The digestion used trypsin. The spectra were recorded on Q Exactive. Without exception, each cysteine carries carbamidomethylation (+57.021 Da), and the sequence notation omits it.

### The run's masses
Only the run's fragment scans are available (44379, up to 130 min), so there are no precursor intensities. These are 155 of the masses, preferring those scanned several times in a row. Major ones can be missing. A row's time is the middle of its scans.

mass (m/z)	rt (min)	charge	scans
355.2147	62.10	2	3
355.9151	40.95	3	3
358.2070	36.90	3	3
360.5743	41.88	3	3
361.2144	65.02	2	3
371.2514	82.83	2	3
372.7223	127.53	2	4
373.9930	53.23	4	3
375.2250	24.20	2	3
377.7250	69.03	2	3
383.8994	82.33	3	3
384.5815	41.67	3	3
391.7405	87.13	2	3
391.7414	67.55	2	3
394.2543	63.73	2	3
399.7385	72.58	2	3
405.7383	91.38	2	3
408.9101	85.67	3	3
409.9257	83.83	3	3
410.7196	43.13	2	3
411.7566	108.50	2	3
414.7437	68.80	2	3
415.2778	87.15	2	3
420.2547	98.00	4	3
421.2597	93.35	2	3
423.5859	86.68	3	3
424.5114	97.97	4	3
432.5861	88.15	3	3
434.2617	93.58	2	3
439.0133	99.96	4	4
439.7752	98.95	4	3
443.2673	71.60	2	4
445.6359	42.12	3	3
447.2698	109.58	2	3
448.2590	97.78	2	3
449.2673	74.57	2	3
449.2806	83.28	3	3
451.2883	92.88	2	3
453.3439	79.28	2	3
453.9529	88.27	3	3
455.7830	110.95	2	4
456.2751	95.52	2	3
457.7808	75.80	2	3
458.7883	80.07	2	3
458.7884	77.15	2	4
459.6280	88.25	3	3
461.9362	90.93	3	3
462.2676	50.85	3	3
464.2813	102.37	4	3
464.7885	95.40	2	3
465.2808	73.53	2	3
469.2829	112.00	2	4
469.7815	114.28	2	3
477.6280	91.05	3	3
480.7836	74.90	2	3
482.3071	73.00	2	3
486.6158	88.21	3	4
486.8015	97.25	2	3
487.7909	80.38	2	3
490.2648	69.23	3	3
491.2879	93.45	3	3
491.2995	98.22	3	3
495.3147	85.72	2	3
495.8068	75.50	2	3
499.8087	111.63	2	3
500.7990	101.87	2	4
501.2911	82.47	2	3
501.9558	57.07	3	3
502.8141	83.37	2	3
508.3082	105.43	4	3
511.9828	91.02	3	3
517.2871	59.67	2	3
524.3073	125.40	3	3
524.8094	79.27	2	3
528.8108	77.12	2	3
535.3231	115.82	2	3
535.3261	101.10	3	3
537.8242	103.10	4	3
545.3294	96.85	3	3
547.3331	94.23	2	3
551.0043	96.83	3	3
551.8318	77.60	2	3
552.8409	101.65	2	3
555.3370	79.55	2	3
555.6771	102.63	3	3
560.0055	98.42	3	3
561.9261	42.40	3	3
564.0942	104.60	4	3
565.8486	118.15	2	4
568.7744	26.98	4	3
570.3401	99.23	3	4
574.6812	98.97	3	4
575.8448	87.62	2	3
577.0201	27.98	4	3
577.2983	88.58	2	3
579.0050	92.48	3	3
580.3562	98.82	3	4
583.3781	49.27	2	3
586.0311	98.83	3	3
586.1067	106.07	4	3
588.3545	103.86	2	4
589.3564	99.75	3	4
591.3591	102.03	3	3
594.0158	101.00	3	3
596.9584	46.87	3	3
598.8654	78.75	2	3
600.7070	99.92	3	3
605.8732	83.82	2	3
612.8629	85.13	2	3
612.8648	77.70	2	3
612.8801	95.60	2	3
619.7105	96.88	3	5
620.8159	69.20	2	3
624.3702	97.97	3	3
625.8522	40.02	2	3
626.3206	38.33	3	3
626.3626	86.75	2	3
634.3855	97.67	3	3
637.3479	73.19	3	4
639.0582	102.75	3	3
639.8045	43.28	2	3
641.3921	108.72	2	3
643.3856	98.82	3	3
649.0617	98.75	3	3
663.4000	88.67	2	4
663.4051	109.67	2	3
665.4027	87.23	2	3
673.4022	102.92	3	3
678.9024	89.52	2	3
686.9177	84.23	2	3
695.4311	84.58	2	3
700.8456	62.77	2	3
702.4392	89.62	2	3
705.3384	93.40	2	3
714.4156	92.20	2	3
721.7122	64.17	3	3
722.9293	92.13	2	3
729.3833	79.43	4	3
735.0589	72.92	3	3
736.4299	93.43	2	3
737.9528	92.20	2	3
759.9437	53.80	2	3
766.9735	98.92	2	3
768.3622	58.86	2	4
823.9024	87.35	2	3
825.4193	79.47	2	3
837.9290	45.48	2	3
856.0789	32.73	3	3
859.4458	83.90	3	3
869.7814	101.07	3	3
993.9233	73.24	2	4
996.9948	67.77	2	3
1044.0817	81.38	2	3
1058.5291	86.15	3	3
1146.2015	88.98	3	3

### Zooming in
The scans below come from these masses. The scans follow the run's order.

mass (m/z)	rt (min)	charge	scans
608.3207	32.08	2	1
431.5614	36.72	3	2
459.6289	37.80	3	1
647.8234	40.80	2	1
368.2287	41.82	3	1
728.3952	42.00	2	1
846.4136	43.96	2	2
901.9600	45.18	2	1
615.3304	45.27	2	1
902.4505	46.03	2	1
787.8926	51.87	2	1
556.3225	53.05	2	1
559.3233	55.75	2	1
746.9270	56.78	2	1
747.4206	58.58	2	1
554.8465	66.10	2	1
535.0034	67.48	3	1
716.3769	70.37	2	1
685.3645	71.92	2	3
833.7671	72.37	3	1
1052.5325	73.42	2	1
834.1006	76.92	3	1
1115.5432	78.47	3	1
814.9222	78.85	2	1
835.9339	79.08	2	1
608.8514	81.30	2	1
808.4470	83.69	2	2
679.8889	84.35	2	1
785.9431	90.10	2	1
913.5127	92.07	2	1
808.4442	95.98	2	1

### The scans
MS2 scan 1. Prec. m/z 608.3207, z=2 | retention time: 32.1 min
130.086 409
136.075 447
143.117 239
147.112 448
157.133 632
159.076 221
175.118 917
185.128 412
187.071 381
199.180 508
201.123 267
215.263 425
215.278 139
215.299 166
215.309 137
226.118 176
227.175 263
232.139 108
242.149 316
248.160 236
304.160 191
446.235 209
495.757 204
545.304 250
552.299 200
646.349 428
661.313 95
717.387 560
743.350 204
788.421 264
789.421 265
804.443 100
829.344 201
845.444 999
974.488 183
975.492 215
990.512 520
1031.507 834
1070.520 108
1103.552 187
Matched peaks: y1+ +R (175.118), y2+ +E (304.160), y4+ +AA (446.235), y5+ +V (545.304), y6+ +T (646.349), y7+ +A (717.387), y8+ +A (788.421), y9+ +G (845.444), y10+ +E (974.488), y11+ +G (1031.507), b2+ +LA (185.128), b3+ +G (242.149), a2+ (157.133), int GE-CO (159.076), int GE (187.071), int TV (201.123), y8+ 13C (789.421), y10+ 13C (975.492)
Matches:
1. LAGEGAATVAAER, 99%

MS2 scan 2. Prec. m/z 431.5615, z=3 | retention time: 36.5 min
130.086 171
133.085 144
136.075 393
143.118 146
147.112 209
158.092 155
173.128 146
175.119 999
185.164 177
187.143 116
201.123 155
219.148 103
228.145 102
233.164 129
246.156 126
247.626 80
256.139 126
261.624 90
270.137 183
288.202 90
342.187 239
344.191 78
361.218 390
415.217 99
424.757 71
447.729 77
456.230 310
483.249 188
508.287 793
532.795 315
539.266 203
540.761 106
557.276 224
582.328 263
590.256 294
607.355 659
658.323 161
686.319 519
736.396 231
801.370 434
Matched peaks: y1+ +R (175.119), y3+ +SV (361.218), y4+ +F (508.287), y5+ +V (607.355), y6+ +E (736.396), b2+ +RA (228.145), b3+ +N (342.187), b4+ +N (456.230), b5+ +T (557.276), b6+ +E (686.319), y1-NH3+ (158.092), y3-NH3+ (344.191), b5-H2O+ (539.266), b5-H2O++ (270.137), a6+ (658.323)
Matches:
1. RANNTEVFSVR, 99%

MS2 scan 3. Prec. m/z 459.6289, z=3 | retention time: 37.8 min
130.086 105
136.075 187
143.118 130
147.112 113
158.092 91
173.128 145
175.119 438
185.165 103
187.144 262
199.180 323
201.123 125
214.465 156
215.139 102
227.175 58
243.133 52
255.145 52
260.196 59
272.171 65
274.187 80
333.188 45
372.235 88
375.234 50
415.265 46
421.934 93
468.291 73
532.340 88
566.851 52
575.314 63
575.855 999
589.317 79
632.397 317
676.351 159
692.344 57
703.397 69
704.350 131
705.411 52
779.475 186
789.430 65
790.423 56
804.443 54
Matched peaks: y1+ +R (175.119), y2+ +P (272.171), y7+ (779.475), y8++ +R (468.291), y9++ +K (532.340), y10++ +S (575.855), y11++ +L (632.397), y11+++ (421.934), b2+ +LL (227.175), y1-NH3+ (158.092), y2-NH3+ (255.145), y10-H2O++ (566.851), a2+ (199.180), int LS-CO (173.128), int LS (201.123), int SKR (372.235)
Matches:
1. LLSKRPPTVIPR, 95%

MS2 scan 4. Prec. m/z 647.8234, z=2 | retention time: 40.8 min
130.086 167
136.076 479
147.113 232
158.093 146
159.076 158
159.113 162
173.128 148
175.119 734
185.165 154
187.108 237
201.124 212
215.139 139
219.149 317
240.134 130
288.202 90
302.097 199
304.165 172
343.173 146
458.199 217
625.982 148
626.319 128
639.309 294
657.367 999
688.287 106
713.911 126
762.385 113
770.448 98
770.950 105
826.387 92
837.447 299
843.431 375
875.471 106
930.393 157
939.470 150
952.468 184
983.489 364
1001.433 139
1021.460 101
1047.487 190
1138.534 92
Against scan 2, this peptide measures about 1.97 Da heavier. Shared peaks include scan 2's y1+. Moved by the same mass: that scan's b4+ to 458.199, b6+ to 688.287.
Matched peaks: y1+ +R (175.119), y7+ (837.447), y8+ +N[Deamidated] (952.468), y10+ +AN[Deamidated] (1138.534), b3+ +RAN[Deamidated] (343.173), b4+ +N[Deamidated] (458.199), b6+ +TE (688.287), b9+ +VFS (1021.460), y1-NH3+ (158.093), p-NH3++ (639.309), int AN[Deamidated]N[Deamidated] (302.097)
Matches:
1. RAN[Deamidated]N[Deamidated]TEVFSVR, 99%

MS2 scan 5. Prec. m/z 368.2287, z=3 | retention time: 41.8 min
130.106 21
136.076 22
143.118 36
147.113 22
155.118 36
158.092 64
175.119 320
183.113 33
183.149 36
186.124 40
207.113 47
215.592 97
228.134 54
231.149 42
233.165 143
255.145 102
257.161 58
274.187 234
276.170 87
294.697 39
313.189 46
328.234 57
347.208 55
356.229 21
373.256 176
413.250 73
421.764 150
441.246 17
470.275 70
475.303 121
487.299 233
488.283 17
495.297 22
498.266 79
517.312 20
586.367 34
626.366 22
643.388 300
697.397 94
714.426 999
Matched peaks: y1+ +R (175.119), y2+ +V (274.187), y3+ +V (373.256), y4+ +N (487.299), y5+ +V (586.367), y6+ +G (643.388), y7+ +A (714.426), y8++ +K (421.764), y9++ +F (495.297), b5+ (517.312), y1-NH3+ (158.092), y2-NH3+ (257.161), y3-NH3+ (356.229), y4-NH3+ (470.275), y6-NH3+ (626.366), y7-NH3+ (697.397), y8-NH3++ (413.250), b3-H2O++ (186.124), a2+ (233.165), int AGV (228.134), int FK (276.170), int VNV (313.189), int FKA (347.208)
Matches:
1. LFKAGVNVVR, 99%

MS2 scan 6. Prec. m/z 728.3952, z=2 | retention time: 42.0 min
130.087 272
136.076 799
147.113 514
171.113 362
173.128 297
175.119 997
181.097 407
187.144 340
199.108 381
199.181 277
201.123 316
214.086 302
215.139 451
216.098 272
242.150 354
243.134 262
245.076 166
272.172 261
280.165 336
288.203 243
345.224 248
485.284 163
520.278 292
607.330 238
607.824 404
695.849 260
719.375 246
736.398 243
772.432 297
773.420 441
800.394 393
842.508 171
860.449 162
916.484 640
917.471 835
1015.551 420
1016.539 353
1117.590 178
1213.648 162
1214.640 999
Matched peaks: y1+ +R (175.119), y2+ +I (288.203), y7+ (773.420), y8+ +S (860.449), y9+ +G (917.471), y10+ +V (1016.539), y11+ +T (1117.590), y12+ +P (1214.640), y12++ (607.824), b2+ +LQ (242.150)
Matches:
1. LQPTVGSPTQ[Deamidated]GTIR, 85%
2. something unlisted, 15%

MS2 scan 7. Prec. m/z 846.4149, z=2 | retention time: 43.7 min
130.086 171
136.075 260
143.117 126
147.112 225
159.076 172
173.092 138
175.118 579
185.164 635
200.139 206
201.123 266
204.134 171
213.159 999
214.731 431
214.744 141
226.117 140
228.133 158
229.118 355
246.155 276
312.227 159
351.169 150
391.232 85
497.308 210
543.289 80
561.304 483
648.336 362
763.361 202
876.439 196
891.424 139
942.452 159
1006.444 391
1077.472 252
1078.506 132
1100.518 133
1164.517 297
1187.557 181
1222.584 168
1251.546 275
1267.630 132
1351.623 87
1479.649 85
Matched peaks: y1+ +K (147.112), y2+ +G (204.134), y3+ +M[Oxidation] (351.169), y5+ +PL (561.304), y6+ +S (648.336), y7+ +D (763.361), y8+ +Q (891.424), y9+ +N[Deamidated] (1006.444), y11+ +SA (1164.517), y12+ +S (1251.546), y14+ +VE (1479.649), b2+ +LV (213.159), b3+ +V (312.227), y1-NH3+ (130.086), y5-CH4SO+ (497.308), y9-CH4SO+ (942.452), y11-CH4SO+ (1100.518), y12-CH4SO+ (1187.557), a2+ (185.164), int SA (159.076), int VE-CO (201.123), int VE (229.118)
Matches:
1. LVVESSAN[Deamidated]QDSPLM[Oxidation]GK, 90%

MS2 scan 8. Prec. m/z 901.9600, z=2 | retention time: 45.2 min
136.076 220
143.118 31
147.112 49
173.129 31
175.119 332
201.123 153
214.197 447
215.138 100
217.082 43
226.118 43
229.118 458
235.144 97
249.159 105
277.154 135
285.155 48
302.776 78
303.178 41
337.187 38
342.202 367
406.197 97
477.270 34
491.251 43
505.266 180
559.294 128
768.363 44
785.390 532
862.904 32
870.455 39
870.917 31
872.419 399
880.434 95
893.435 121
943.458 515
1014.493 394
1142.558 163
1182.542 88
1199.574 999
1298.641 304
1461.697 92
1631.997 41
Matched peaks: y1+ +R (175.119), y2+ +Q (303.178), y4+ +QQ (559.294), y6+ +PE (785.390), y7+ +S (872.419), y8+ +A (943.458), y9+ +A (1014.493), y10+ +Q (1142.558), y11+ +G (1199.574), y12+ +V (1298.641), y13+ +Y (1461.697), b2+ +VE (229.118), b3+ +I (342.202), b4+ +Y (505.266), y6-NH3+ (768.363), y11-NH3+ (1182.542), a2+ (201.123), a4+ (477.270), p-NH3++ (893.435), int IY-CO (249.159), int IY (277.154), int VGQ (285.155), int EIY (406.197), imm. Y (136.076)
Matches:
1. VEIYVGQAASPEQQQR, 99%

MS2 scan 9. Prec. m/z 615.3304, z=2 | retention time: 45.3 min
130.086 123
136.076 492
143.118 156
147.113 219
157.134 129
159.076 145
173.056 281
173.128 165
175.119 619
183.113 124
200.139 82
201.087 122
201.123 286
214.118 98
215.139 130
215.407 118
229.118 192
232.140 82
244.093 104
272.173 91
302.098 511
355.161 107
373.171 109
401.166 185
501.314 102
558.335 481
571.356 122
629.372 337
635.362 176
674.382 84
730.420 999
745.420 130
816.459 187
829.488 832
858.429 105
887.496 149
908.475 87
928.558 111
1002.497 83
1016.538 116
Matched peaks: y1+ +R (175.119), y2+ +G (232.140), y5+ +GIV (501.314), y6+ +G (558.335), y7+ +A (629.372), y8+ +T (730.420), y9+ +V (829.488), y10+ +V (928.558), b2+ +GD (173.056), b3+ +E (302.098), b4+ +V (401.166), a4+ (373.171), int VT-CO (173.128), int VT-H2O (183.113), int VT (201.123), int EV (229.118)
Matches:
1. GDEVVTAGGIVGR, 99%

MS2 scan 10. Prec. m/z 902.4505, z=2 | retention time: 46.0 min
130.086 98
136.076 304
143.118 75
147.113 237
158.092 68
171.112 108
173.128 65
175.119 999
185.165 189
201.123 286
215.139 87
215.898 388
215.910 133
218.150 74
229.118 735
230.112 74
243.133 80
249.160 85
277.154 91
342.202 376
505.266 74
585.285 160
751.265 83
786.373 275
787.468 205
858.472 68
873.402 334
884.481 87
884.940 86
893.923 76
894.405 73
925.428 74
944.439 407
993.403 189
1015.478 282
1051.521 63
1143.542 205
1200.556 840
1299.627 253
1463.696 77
Matched peaks: y1+ +R (175.119), y6+ (786.373), y7+ +S (873.402), y8+ +A (944.439), y9+ +A (1015.478), y10+ +Q (1143.542), y11+ +G (1200.556), y12+ +V (1299.627), b2+ +VE (229.118), b3+ +I (342.202), b4+ +Y (505.266), y1-NH3+ (158.092), a2+ (201.123), int EI-CO (215.139), int AAS (230.112), int EI (243.133), int IY-CO (249.160), int IY (277.154), imm. Y (136.076)
Matches:
1. VEIYVGQAASPEQQQ[Deamidated]R, 45%
2. VEIYVGQAASPEQQ[Deamidated]QR, 30%
3. VEIYVGQAASPEQ[Deamidated]QQR, 20%

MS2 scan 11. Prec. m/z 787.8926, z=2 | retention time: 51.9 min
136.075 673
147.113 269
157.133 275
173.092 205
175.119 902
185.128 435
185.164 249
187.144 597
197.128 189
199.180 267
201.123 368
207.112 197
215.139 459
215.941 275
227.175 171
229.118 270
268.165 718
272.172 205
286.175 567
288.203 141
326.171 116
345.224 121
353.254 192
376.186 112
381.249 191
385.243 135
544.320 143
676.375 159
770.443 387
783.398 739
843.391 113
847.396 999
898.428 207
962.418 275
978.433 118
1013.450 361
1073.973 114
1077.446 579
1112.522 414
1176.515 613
Matched peaks: y1+ +R (175.119), y2+ +I (288.203), y3+ +G (345.224), y7+ (847.396), y8+ +D (962.418), y9+ +D (1077.446), y10+ +V (1176.515), b2+ +IA (185.128), b3+ +T (286.175), y7-CH4SO+ (783.398), y8-CH4SO+ (898.428), y9-CH4SO+ (1013.450), y10-CH4SO+ (1112.522), b3-H2O+ (268.165), b4-H2O+ (381.249), a2+ (157.133), int AT (173.092), int TI-CO (187.144), int TI-H2O (197.128), int TI (215.139), int ATIV (385.243)
Matches:
1. IATIVDDPEM[Oxidation]EGIR, 99%

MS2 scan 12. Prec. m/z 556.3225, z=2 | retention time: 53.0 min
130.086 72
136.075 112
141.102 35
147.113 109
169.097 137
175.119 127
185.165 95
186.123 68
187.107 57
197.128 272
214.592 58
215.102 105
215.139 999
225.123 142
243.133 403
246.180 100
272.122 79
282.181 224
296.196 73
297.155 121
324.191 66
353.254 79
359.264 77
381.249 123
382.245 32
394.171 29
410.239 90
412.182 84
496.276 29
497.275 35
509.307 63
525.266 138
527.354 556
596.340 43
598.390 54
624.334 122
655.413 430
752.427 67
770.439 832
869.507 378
Matched peaks: y1+ +K (147.113), y5+ (527.354), y6+ +A (598.390), y7+ +G (655.413), y8+ +D (770.439), y9+ +V (869.507), b2+ +EL (243.133), y1-NH3+ (130.086), y8-H2O+ (752.427), b2-H2O+ (225.123), b3-H2O+ (324.191), a2+ (215.139), int AP-CO (141.102), int AP (169.097), int VD-CO (187.107), int VD (215.102), int VDG (272.122), int PGII (381.249)
Matches:
1. ELVDGAPGIIK, 99%

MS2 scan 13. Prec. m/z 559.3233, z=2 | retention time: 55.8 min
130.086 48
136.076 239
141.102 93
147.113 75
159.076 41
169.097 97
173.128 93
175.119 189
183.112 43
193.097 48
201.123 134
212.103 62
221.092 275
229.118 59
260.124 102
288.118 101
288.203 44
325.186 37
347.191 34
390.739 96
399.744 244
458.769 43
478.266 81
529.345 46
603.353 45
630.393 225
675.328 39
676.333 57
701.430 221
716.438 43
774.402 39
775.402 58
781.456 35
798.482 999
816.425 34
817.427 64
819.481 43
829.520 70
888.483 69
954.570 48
Matched peaks: y1+ +R (175.119), y2+ +L (288.203), y4+ +QI (529.345), y5+ +T (630.393), y6+ +A (701.430), y7+ +P (798.482), y7++ (399.744), y9+ +GV (954.570), b2+ +YG (221.092), y7-NH3+ (781.456), y7-H2O++ (390.739), a2+ (193.097), int PA-CO (141.102), int PA (169.097), int GVPA (325.186), imm. Y (136.076)
Matches:
1. YGVPATQILR, 99%

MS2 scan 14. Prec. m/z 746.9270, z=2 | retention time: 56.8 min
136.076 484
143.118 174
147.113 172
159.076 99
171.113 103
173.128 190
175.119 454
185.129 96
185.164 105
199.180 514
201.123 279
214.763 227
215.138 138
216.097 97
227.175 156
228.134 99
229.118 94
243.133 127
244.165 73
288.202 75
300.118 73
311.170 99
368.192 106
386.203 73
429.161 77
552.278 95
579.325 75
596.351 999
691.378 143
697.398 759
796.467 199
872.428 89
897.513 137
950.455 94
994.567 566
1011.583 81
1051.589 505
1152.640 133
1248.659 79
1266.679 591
Matched peaks: y1+ +R (175.119), y2+ +L (288.202), y10+ (1051.589), y11+ +T (1152.640), y13+ +GG (1266.679), b2+ +LI (227.175), b7+ (596.351), b8+ +T (697.398), b9+ +V (796.467), b10+ +T (897.513), b11+ +P (994.567), y5-NH3+ (579.325), y13-H2O+ (1248.659), a2+ (199.180), int IG-CO (143.118), int GT (159.076), int IG (171.113), int TV-CO (173.128), int TV (201.123), int GGT (216.097), int NL (228.134)
Matches:
1. LIGGTGPTVTPPNLR, 99%

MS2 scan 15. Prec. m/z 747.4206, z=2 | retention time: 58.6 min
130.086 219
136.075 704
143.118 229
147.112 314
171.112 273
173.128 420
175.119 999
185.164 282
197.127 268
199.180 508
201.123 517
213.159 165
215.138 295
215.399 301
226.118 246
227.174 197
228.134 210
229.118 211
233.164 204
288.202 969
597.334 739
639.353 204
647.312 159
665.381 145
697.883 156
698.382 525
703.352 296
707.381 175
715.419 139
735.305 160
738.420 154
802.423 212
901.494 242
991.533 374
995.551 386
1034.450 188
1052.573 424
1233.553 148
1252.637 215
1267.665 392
Compared with scan 14, the neutral mass is about 0.99 Da heavier. The peaks in common include that scan's b2+, y1+ and y2+. Shifted by that mass: that scan's y10+ to 1052.573, y13+ to 1267.665.
Matched peaks: y1+ +R (175.119), y2+ +L (288.202), y5+ +PPN[Deamidated] (597.334), y6+ +T (698.382), y9+ +PTV (995.551), y10+ +G (1052.573), y13+ +GGT (1267.665), b2+ +LI (227.174), a2+ (199.180), p-H2O++ (738.420), int IG-CO (143.118), int IG (171.112), int TV-CO (173.128), int TV (201.123), int IGG (228.134), int N[Deamidated]L (229.118)
Matches:
1. LIGGTGPTVTPPN[Deamidated]LR, 99%

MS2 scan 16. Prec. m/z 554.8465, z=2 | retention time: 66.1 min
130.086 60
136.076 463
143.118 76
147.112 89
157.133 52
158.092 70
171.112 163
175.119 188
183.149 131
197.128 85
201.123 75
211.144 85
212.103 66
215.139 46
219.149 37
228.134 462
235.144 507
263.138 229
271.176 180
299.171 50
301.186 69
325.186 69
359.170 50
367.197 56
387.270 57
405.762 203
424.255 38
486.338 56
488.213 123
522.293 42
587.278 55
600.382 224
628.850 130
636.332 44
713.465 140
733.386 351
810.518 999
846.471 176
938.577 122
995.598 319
Matched peaks: y1+ +R (175.119), y3+ +LV (387.270), y4+ +V (486.338), y5+ +N (600.382), y6+ +L (713.465), y7+ +P (810.518), y7++ (405.762), y9+ +GA (938.577), y10+ +G (995.598), b2+ +LG (171.112), b3+ +G (228.134), b4+ +A (299.171), y1-NH3+ (158.092), a2+ (143.118), a4+ (271.176), int PL-CO (183.149), int PL (211.144), int PLN (325.186), int PLNV (424.255)
Matches:
1. LGGAPLNVLVR, 99%

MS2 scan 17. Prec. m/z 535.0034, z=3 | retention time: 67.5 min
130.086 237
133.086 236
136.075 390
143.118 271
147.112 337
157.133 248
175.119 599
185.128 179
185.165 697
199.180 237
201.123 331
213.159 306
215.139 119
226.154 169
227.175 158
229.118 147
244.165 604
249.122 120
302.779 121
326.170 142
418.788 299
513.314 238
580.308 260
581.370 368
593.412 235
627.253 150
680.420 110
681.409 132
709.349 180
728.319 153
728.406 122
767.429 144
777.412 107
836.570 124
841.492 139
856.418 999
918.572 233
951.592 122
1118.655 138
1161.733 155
Matched peaks: y1+ +K (147.112), y2+ +P (244.165), y7+ (836.570), y7++ (418.788), y8+ +D (951.592), y10+ +PL (1161.733), y10++ (581.370), y12++ +AE (681.409), b7+ (767.429), b12++ (680.420), y1-NH3+ (130.086), y2-H2O+ (226.154), int PLD (326.170)
Matches:
1. KLAEPLDIRPLLPK, 90%

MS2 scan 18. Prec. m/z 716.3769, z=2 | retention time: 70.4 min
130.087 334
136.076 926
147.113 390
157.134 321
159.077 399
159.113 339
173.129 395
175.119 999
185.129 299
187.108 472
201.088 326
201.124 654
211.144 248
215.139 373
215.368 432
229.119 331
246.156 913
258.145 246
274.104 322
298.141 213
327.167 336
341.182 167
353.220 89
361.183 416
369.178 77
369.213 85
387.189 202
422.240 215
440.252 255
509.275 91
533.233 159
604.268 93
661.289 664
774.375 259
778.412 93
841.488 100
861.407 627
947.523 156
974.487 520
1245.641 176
Matched peaks: y1+ +R (175.119), y2+ +A (246.156), y3+ +N[Deamidated] (361.183), y5+ +GN[Deamidated] (533.233), y6+ +A (604.268), y7+ +G (661.289), y8+ +L (774.375), y9+ +S (861.407), y10+ +L (974.487), y13+ +ASL (1245.641), b2+ +SV (187.108), b3+ +A (258.145), b4-H2O+ (327.167), b5-H2O+ (440.252), a2+ (159.113), int AS (159.077), int SL-CO (173.129), int SL (201.124)
Matches:
1. SVASLLSLGAGN[Deamidated]N[Deamidated]AR, 99%

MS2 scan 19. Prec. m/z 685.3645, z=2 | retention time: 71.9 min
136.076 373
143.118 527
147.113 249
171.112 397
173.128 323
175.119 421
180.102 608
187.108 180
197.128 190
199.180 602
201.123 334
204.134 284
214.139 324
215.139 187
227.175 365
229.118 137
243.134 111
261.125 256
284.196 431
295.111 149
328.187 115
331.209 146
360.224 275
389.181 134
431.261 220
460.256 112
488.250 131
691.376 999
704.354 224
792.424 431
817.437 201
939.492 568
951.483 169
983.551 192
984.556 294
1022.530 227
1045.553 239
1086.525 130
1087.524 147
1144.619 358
Matched peaks: y1+ +K (147.113), y2+ +G (204.134), y4+ +GV (360.224), y5+ +A (431.261), y7+ +PY (691.376), y8+ +T (792.424), y9+ +F (939.492), y10+ +M[Oxidation] (1086.525), b2+ +GI (171.112), b3+ +L (284.196), y2-NH3+ (187.108), y10-CH4SO+ (1022.530), a2+ (143.118), int IL-CO (199.180), int IL (227.175), int LM[Oxidation] (261.125), int M[Oxidation]F (295.111), int PYAG (389.181), int PYAGV (488.250), imm. Y (136.076), y10+ 13C (1087.524)
Matches:
1. GILM[Oxidation]FTPYAGVGK, 99%

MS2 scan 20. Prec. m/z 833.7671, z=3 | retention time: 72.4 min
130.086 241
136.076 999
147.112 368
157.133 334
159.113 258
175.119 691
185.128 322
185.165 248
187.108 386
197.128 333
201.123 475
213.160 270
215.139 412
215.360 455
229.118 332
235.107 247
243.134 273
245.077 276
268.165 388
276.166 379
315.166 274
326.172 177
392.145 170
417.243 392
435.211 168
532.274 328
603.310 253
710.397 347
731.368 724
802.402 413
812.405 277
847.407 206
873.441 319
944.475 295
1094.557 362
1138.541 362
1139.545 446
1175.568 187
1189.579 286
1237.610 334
Matched peaks: y1+ +K (147.112), y5+ (417.243), y6+ +D (532.274), y7+ +A (603.310), y9+ +GA (731.368), y10+ +A (802.402), y11+ +A (873.441), y12+ +A (944.475), b2+ +AI (185.128), b12+ (1189.579), y1-NH3+ (130.086), y2-NH3+ (201.123), a2+ (157.133), int APV (268.165), int TAAA (315.166)
Matches:
1. AIEEEFGVTAAAPVAVAAAGAADAGAAK, 90%

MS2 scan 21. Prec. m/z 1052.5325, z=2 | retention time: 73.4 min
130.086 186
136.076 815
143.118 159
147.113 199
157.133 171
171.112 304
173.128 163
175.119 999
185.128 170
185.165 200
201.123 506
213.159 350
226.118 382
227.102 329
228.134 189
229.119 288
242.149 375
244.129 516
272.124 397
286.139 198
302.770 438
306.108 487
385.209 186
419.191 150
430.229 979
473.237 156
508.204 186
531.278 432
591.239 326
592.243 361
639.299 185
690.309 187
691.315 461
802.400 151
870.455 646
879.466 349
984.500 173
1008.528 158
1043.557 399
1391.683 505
Matched peaks: y1+ +K (147.113), y4+ +PEG (430.229), y5+ +T (531.278), y8+ +PEL (870.455), y9+ +N (984.500), y12+ +PYF (1391.683), b2+ +AL (185.128), b3+ +G (242.149), y1-NH3+ (130.086), a2+ (157.133), imm. Y (136.076)
Matches:
1. ALGLENNPYFNPELTPEGK via the M+1 peak, 85%
2. something unlisted, 15%

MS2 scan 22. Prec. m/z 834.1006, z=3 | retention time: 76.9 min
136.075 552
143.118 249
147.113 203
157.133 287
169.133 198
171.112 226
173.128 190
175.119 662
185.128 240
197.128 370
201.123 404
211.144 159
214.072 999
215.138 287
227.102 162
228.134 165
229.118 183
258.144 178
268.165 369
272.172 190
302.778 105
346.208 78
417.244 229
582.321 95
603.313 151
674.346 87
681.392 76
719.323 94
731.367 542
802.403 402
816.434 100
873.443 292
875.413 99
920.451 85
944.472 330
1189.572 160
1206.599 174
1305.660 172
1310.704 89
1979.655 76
Matched peaks: y1+ +K (147.113), y4+ +GAA (346.208), y5+ +A (417.244), y7+ +AD (603.313), y8+ +A (674.346), y9+ +G (731.367), y10+ +A (802.403), y11+ +A (873.443), y12+ +A (944.472), y16+ (1310.704), b2+ +AI (185.128), b6+ (719.323), b8+ +GV (875.413), b12+ (1189.572), y2-NH3+ (201.123), a2+ (157.133), int GVT (258.144), int APV (268.165)
Matches:
1. AIEEEFGVTAAAPVAVAAAGAADAGAAK via the M+1 peak, 90%

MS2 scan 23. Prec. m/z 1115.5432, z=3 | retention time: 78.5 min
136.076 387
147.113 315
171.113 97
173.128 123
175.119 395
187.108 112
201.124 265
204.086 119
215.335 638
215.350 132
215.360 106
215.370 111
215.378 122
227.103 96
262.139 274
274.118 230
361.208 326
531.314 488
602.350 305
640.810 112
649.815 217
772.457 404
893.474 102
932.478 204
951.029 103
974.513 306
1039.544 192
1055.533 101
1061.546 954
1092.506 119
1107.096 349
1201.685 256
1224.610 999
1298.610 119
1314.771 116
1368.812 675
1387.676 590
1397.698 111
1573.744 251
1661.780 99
Matched peaks: y1+ +K (147.113), y2+ +D (262.139), y3+ +V (361.208), y5+ +GI (531.314), y6+ +A (602.350), y8+ +GL (772.457), y10+ +SD (974.513), y11+ +S (1061.546), y12+ +Y (1224.610), y13+ +Y (1387.676), y14+ +W (1573.744), b10+ (1039.544), b13+ +SGD (1298.610), b13++ (649.815), b14+ +V (1397.698), b9-NH3+ (893.474), b13-H2O++ (640.810), int GL (171.113), int VT-CO (173.128), int VT (201.124), int SW (274.118), imm. Y (136.076)
Matches:
1. QDSPIKGAIESGDVTGQSWYYSSDGLAGIVDK via the M+1 peak, 90%

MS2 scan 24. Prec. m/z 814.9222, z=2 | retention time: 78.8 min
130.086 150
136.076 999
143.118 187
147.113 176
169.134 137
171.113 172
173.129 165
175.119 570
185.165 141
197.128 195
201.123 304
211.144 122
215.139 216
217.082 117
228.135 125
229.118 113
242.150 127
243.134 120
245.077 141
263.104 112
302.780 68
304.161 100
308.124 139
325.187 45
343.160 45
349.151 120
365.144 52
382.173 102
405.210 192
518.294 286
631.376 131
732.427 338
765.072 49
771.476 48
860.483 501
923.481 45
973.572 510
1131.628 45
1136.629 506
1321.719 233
Matched peaks: y1+ +R (175.119), y2+ +E (304.161), y3+ +T (405.210), y4+ +L (518.294), y5+ +I (631.376), y6+ +T (732.427), y7+ +Q (860.483), y8+ +L (973.572), y9+ +Y (1136.629), y11+ +GQ (1321.719), b3+ +SGY (308.124), b4+ +G (365.144), int TI-H2O (197.128), int TI (215.139), int LQ (242.150), int YGQ (349.151), imm. Y (136.076)
Matches:
1. SGYGQYLQTILTER, 99%

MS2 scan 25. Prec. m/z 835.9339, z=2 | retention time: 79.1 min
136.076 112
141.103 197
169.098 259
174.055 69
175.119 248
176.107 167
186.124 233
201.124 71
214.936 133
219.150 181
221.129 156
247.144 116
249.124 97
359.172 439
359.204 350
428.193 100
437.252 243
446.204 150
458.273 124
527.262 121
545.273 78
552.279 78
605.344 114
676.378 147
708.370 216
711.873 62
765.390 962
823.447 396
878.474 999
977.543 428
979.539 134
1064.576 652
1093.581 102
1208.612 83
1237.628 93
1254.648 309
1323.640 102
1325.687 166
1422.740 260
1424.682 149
Matched peaks: y1+ +R (175.119), y3+ +YV (437.252), y4+ +D (552.279), y6+ +GV (708.370), y7+ +G (765.390), y8+ +I (878.474), y9+ +V (977.543), y10+ +S (1064.576), y11+ +W[Trp->Kynurenin] (1254.648), y12+ +A (1325.687), y13+ +P (1422.740), y13++ (711.873), b2+ +FT (249.124), y11-NH3+ (1237.628), a2+ (221.129), int PA-CO (141.103), int PA (169.098), int PAW[Trp->Kynurenin] (359.172), int PAW[Trp->Kynurenin]S (446.204), int PAW[Trp->Kynurenin]SV (545.273), imm. Y (136.076)
Matches:
1. FTPAW[Trp->Kynurenin]SVIGGVDYVR, 90%

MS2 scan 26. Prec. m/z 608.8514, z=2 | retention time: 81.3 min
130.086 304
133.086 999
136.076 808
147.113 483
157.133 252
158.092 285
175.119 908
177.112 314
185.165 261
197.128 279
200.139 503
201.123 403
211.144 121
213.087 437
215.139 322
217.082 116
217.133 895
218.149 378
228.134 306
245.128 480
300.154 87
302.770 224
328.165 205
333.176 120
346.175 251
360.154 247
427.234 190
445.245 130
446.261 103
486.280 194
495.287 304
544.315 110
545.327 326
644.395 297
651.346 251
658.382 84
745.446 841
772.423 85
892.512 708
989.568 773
Matched peaks: y1+ +K (147.113), y2+ +A (218.149), y3+ +D (333.176), y4+ +L (446.261), y5+ +V (545.327), y6+ +V (644.395), y7+ +T (745.446), y8+ +F (892.512), y9+ +P (989.568), y9++ (495.287), b3+ +GGL (228.134), y1-NH3+ (130.086), y2-NH3+ (201.123), y9-H2O++ (486.280), a3+ (200.139), int LP (211.144), int PF-CO (217.133), int PF (245.128), int LDA (300.154), int PFT-H2O (328.165), int PFT (346.175), int PFTV (445.245), int PFTVV (544.315)
Matches:
1. GGLPFTVVLDAK, 99%

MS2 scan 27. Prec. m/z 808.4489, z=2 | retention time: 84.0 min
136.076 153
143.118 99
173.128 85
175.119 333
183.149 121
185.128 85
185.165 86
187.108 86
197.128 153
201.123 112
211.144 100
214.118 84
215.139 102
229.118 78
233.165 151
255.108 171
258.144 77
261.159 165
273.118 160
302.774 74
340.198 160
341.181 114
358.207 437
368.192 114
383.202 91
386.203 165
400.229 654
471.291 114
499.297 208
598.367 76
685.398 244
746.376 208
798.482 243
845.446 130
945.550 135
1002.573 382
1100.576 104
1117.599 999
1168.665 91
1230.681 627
Matched peaks: y1+ +R (175.119), y4+ +PGA (400.229), y6+ +VV (598.367), y7+ +S (685.398), y8+ +L (798.482), y9+ +F (945.550), y10+ +G (1002.573), y12+ +LD (1230.681), b4+ (273.118), b5+ +I (386.203), y4-NH3+ (383.202), y11-NH3+ (1100.576), b4-H2O+ (255.108), b5-H2O+ (368.192), a5+ (358.207), int LS-CO (173.128), int SV (187.108), int VP (197.128), int LS (201.123), int LD (229.118), int FL-CO (233.165), int SGI (258.144), int FL (261.159)
Matches:
1. AGSGILDGFLSVVPGAR, 99%

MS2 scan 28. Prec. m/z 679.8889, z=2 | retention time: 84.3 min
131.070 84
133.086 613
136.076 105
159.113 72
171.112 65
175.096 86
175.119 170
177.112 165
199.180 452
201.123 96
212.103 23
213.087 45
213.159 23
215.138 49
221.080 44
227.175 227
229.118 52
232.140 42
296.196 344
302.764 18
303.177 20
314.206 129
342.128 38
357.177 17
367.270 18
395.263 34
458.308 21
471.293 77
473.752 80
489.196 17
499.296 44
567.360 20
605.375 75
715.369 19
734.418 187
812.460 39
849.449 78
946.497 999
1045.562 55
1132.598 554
Matched peaks: y1+ +R (175.119), y2+ +G (232.140), y4+ +LL (458.308), y5+ +F (605.375), y6+ +E (734.418), y7+ +D (849.449), y8+ +P (946.497), y8++ (473.752), y9+ +V (1045.562), y10+ +S (1132.598), b2+ +LI (227.175), b3+ +S (314.206), b3-H2O+ (296.196), b4-H2O+ (395.263), a2+ (199.180), int LG (171.112), int IS (201.123), int PD (213.087), int PDE (342.128), int PDEF (489.196), int PDEFLL (715.369)
Matches:
1. LISVPDEFLLGR, 99%

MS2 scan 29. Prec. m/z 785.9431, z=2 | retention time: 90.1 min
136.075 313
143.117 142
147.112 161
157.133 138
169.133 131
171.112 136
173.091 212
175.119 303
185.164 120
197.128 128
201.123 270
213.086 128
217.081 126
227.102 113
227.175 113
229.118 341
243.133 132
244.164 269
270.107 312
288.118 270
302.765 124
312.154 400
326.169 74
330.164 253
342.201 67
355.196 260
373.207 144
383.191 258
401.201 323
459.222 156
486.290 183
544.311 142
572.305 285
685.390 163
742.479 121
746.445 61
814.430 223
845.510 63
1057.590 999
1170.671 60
Matched peaks: y1+ +K (147.112), y2+ +P (244.164), y3+ +E (373.207), y4+ +I (486.290), y6+ +FL (746.445), y7+ +V (845.510), y9+ +PD (1057.590), y10+ +L (1170.671), b2+ +ID (229.118), b3+ +T (330.164), b4+ +A (401.201), y3-H2O+ (355.196), b3-H2O+ (312.154), b4-H2O+ (383.191), a2+ (201.123), int TA (173.091), int PD (213.086), int DT (217.081), int EP (227.102), int LI (227.175), int IE (243.133), int DTA-H2O (270.107), int DTA (288.118), int LPD (326.169), int PDVF (459.222), int PDVFL (572.305), int PDVFLI (685.390)
Matches:
1. IDTALPDVFLIEPK, 99%

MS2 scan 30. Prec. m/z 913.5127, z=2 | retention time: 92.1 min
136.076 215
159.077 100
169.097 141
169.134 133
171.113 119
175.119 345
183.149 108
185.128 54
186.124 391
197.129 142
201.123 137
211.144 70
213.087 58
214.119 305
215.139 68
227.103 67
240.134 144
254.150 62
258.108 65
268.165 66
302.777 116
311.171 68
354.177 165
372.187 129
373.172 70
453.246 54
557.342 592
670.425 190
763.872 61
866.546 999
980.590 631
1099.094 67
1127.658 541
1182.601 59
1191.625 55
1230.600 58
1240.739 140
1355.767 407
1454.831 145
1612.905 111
Matched peaks: y1+ +R (175.119), y5+ (557.342), y6+ +L (670.425), y8+ +PV (866.546), y9+ +N (980.590), y10+ +F (1127.658), y11+ +L (1240.739), y12+ +D (1355.767), y13+ +V (1454.831), y15+ +GT (1612.905), b2+ +NV (214.119), b4+ +GT (372.187), b4-H2O+ (354.177), b5-H2O+ (453.246), a2+ (186.124), int GT (159.077), int PV-CO (169.134), int LP-CO (183.149), int LA (185.128), int PV (197.129), int TV (201.123), int LP (211.144), int TL (215.139), int NPV (311.171), int GTVD (373.172)
Matches:
1. NVGTVDLFNPVLPTLAR, 99%

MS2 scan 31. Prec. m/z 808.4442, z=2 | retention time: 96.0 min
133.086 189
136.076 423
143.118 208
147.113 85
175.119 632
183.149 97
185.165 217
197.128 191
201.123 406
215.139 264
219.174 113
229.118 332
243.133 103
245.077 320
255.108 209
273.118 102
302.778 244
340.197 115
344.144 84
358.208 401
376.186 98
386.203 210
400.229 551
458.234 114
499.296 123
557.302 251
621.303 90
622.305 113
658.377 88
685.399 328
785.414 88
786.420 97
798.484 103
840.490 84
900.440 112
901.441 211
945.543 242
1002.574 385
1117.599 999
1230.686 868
The same precursor as scan 27, but 12 min later. The peaks in common include scan 27's b5+, y1+, y4+, y7+, y8+, y9+, y10+ and y12+.
Matched peaks: y1+ +R (175.119), y4+ +PGA (400.229), y7+ +SVV (685.399), y8+ +L (798.484), y9+ +F (945.543), y10+ +G (1002.574), y12+ +LD (1230.686), b4+ (273.118), b5+ +I (386.203), b12+ (1117.599), b4-H2O+ (255.108), a5+ (358.208), int VP (197.128), int LS (201.123), int LD (229.118)
Matches:
1. AGSGILDGFLSVVPGAR, 99%

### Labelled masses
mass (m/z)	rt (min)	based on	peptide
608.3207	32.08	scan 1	LAGEGAATVAAER
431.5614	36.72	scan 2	RANNTEVFSVR
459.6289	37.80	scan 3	LLSKRPPTVIPR
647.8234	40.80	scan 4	RAN[Deamidated]N[Deamidated]TEVFSVR
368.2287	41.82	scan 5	LFKAGVNVVR
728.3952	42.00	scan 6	LQPTVGSPTQ[Deamidated]GTIR
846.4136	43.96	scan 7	LVVESSAN[Deamidated]QDSPLM[Oxidation]GK
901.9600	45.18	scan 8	VEIYVGQAASPEQQQR
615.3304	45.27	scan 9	GDEVVTAGGIVGR
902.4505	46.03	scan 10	VEIYVGQAASPEQQQ[Deamidated]R (site uncertain)
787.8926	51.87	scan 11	IATIVDDPEM[Oxidation]EGIR
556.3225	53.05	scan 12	ELVDGAPGIIK
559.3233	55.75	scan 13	YGVPATQILR
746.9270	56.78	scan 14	LIGGTGPTVTPPNLR
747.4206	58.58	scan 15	LIGGTGPTVTPPN[Deamidated]LR
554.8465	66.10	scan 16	LGGAPLNVLVR
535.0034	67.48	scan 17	KLAEPLDIRPLLPK
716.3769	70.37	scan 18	SVASLLSLGAGN[Deamidated]N[Deamidated]AR
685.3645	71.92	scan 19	GILM[Oxidation]FTPYAGVGK
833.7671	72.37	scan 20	AIEEEFGVTAAAPVAVAAAGAADAGAAK
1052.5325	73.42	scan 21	ALGLENNPYFNPELTPEGK via the M+1 peak
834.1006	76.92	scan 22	AIEEEFGVTAAAPVAVAAAGAADAGAAK via the M+1 peak
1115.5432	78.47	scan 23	QDSPIKGAIESGDVTGQSWYYSSDGLAGIVDK via the M+1 peak
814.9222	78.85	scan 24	SGYGQYLQTILTER
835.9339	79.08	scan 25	FTPAW[Trp->Kynurenin]SVIGGVDYVR
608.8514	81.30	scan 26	GGLPFTVVLDAK
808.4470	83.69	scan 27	AGSGILDGFLSVVPGAR
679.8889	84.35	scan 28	LISVPDEFLLGR
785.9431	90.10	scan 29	IDTALPDVFLIEPK
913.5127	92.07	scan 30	NVGTVDLFNPVLPTLAR
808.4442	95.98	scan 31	AGSGILDGFLSVVPGAR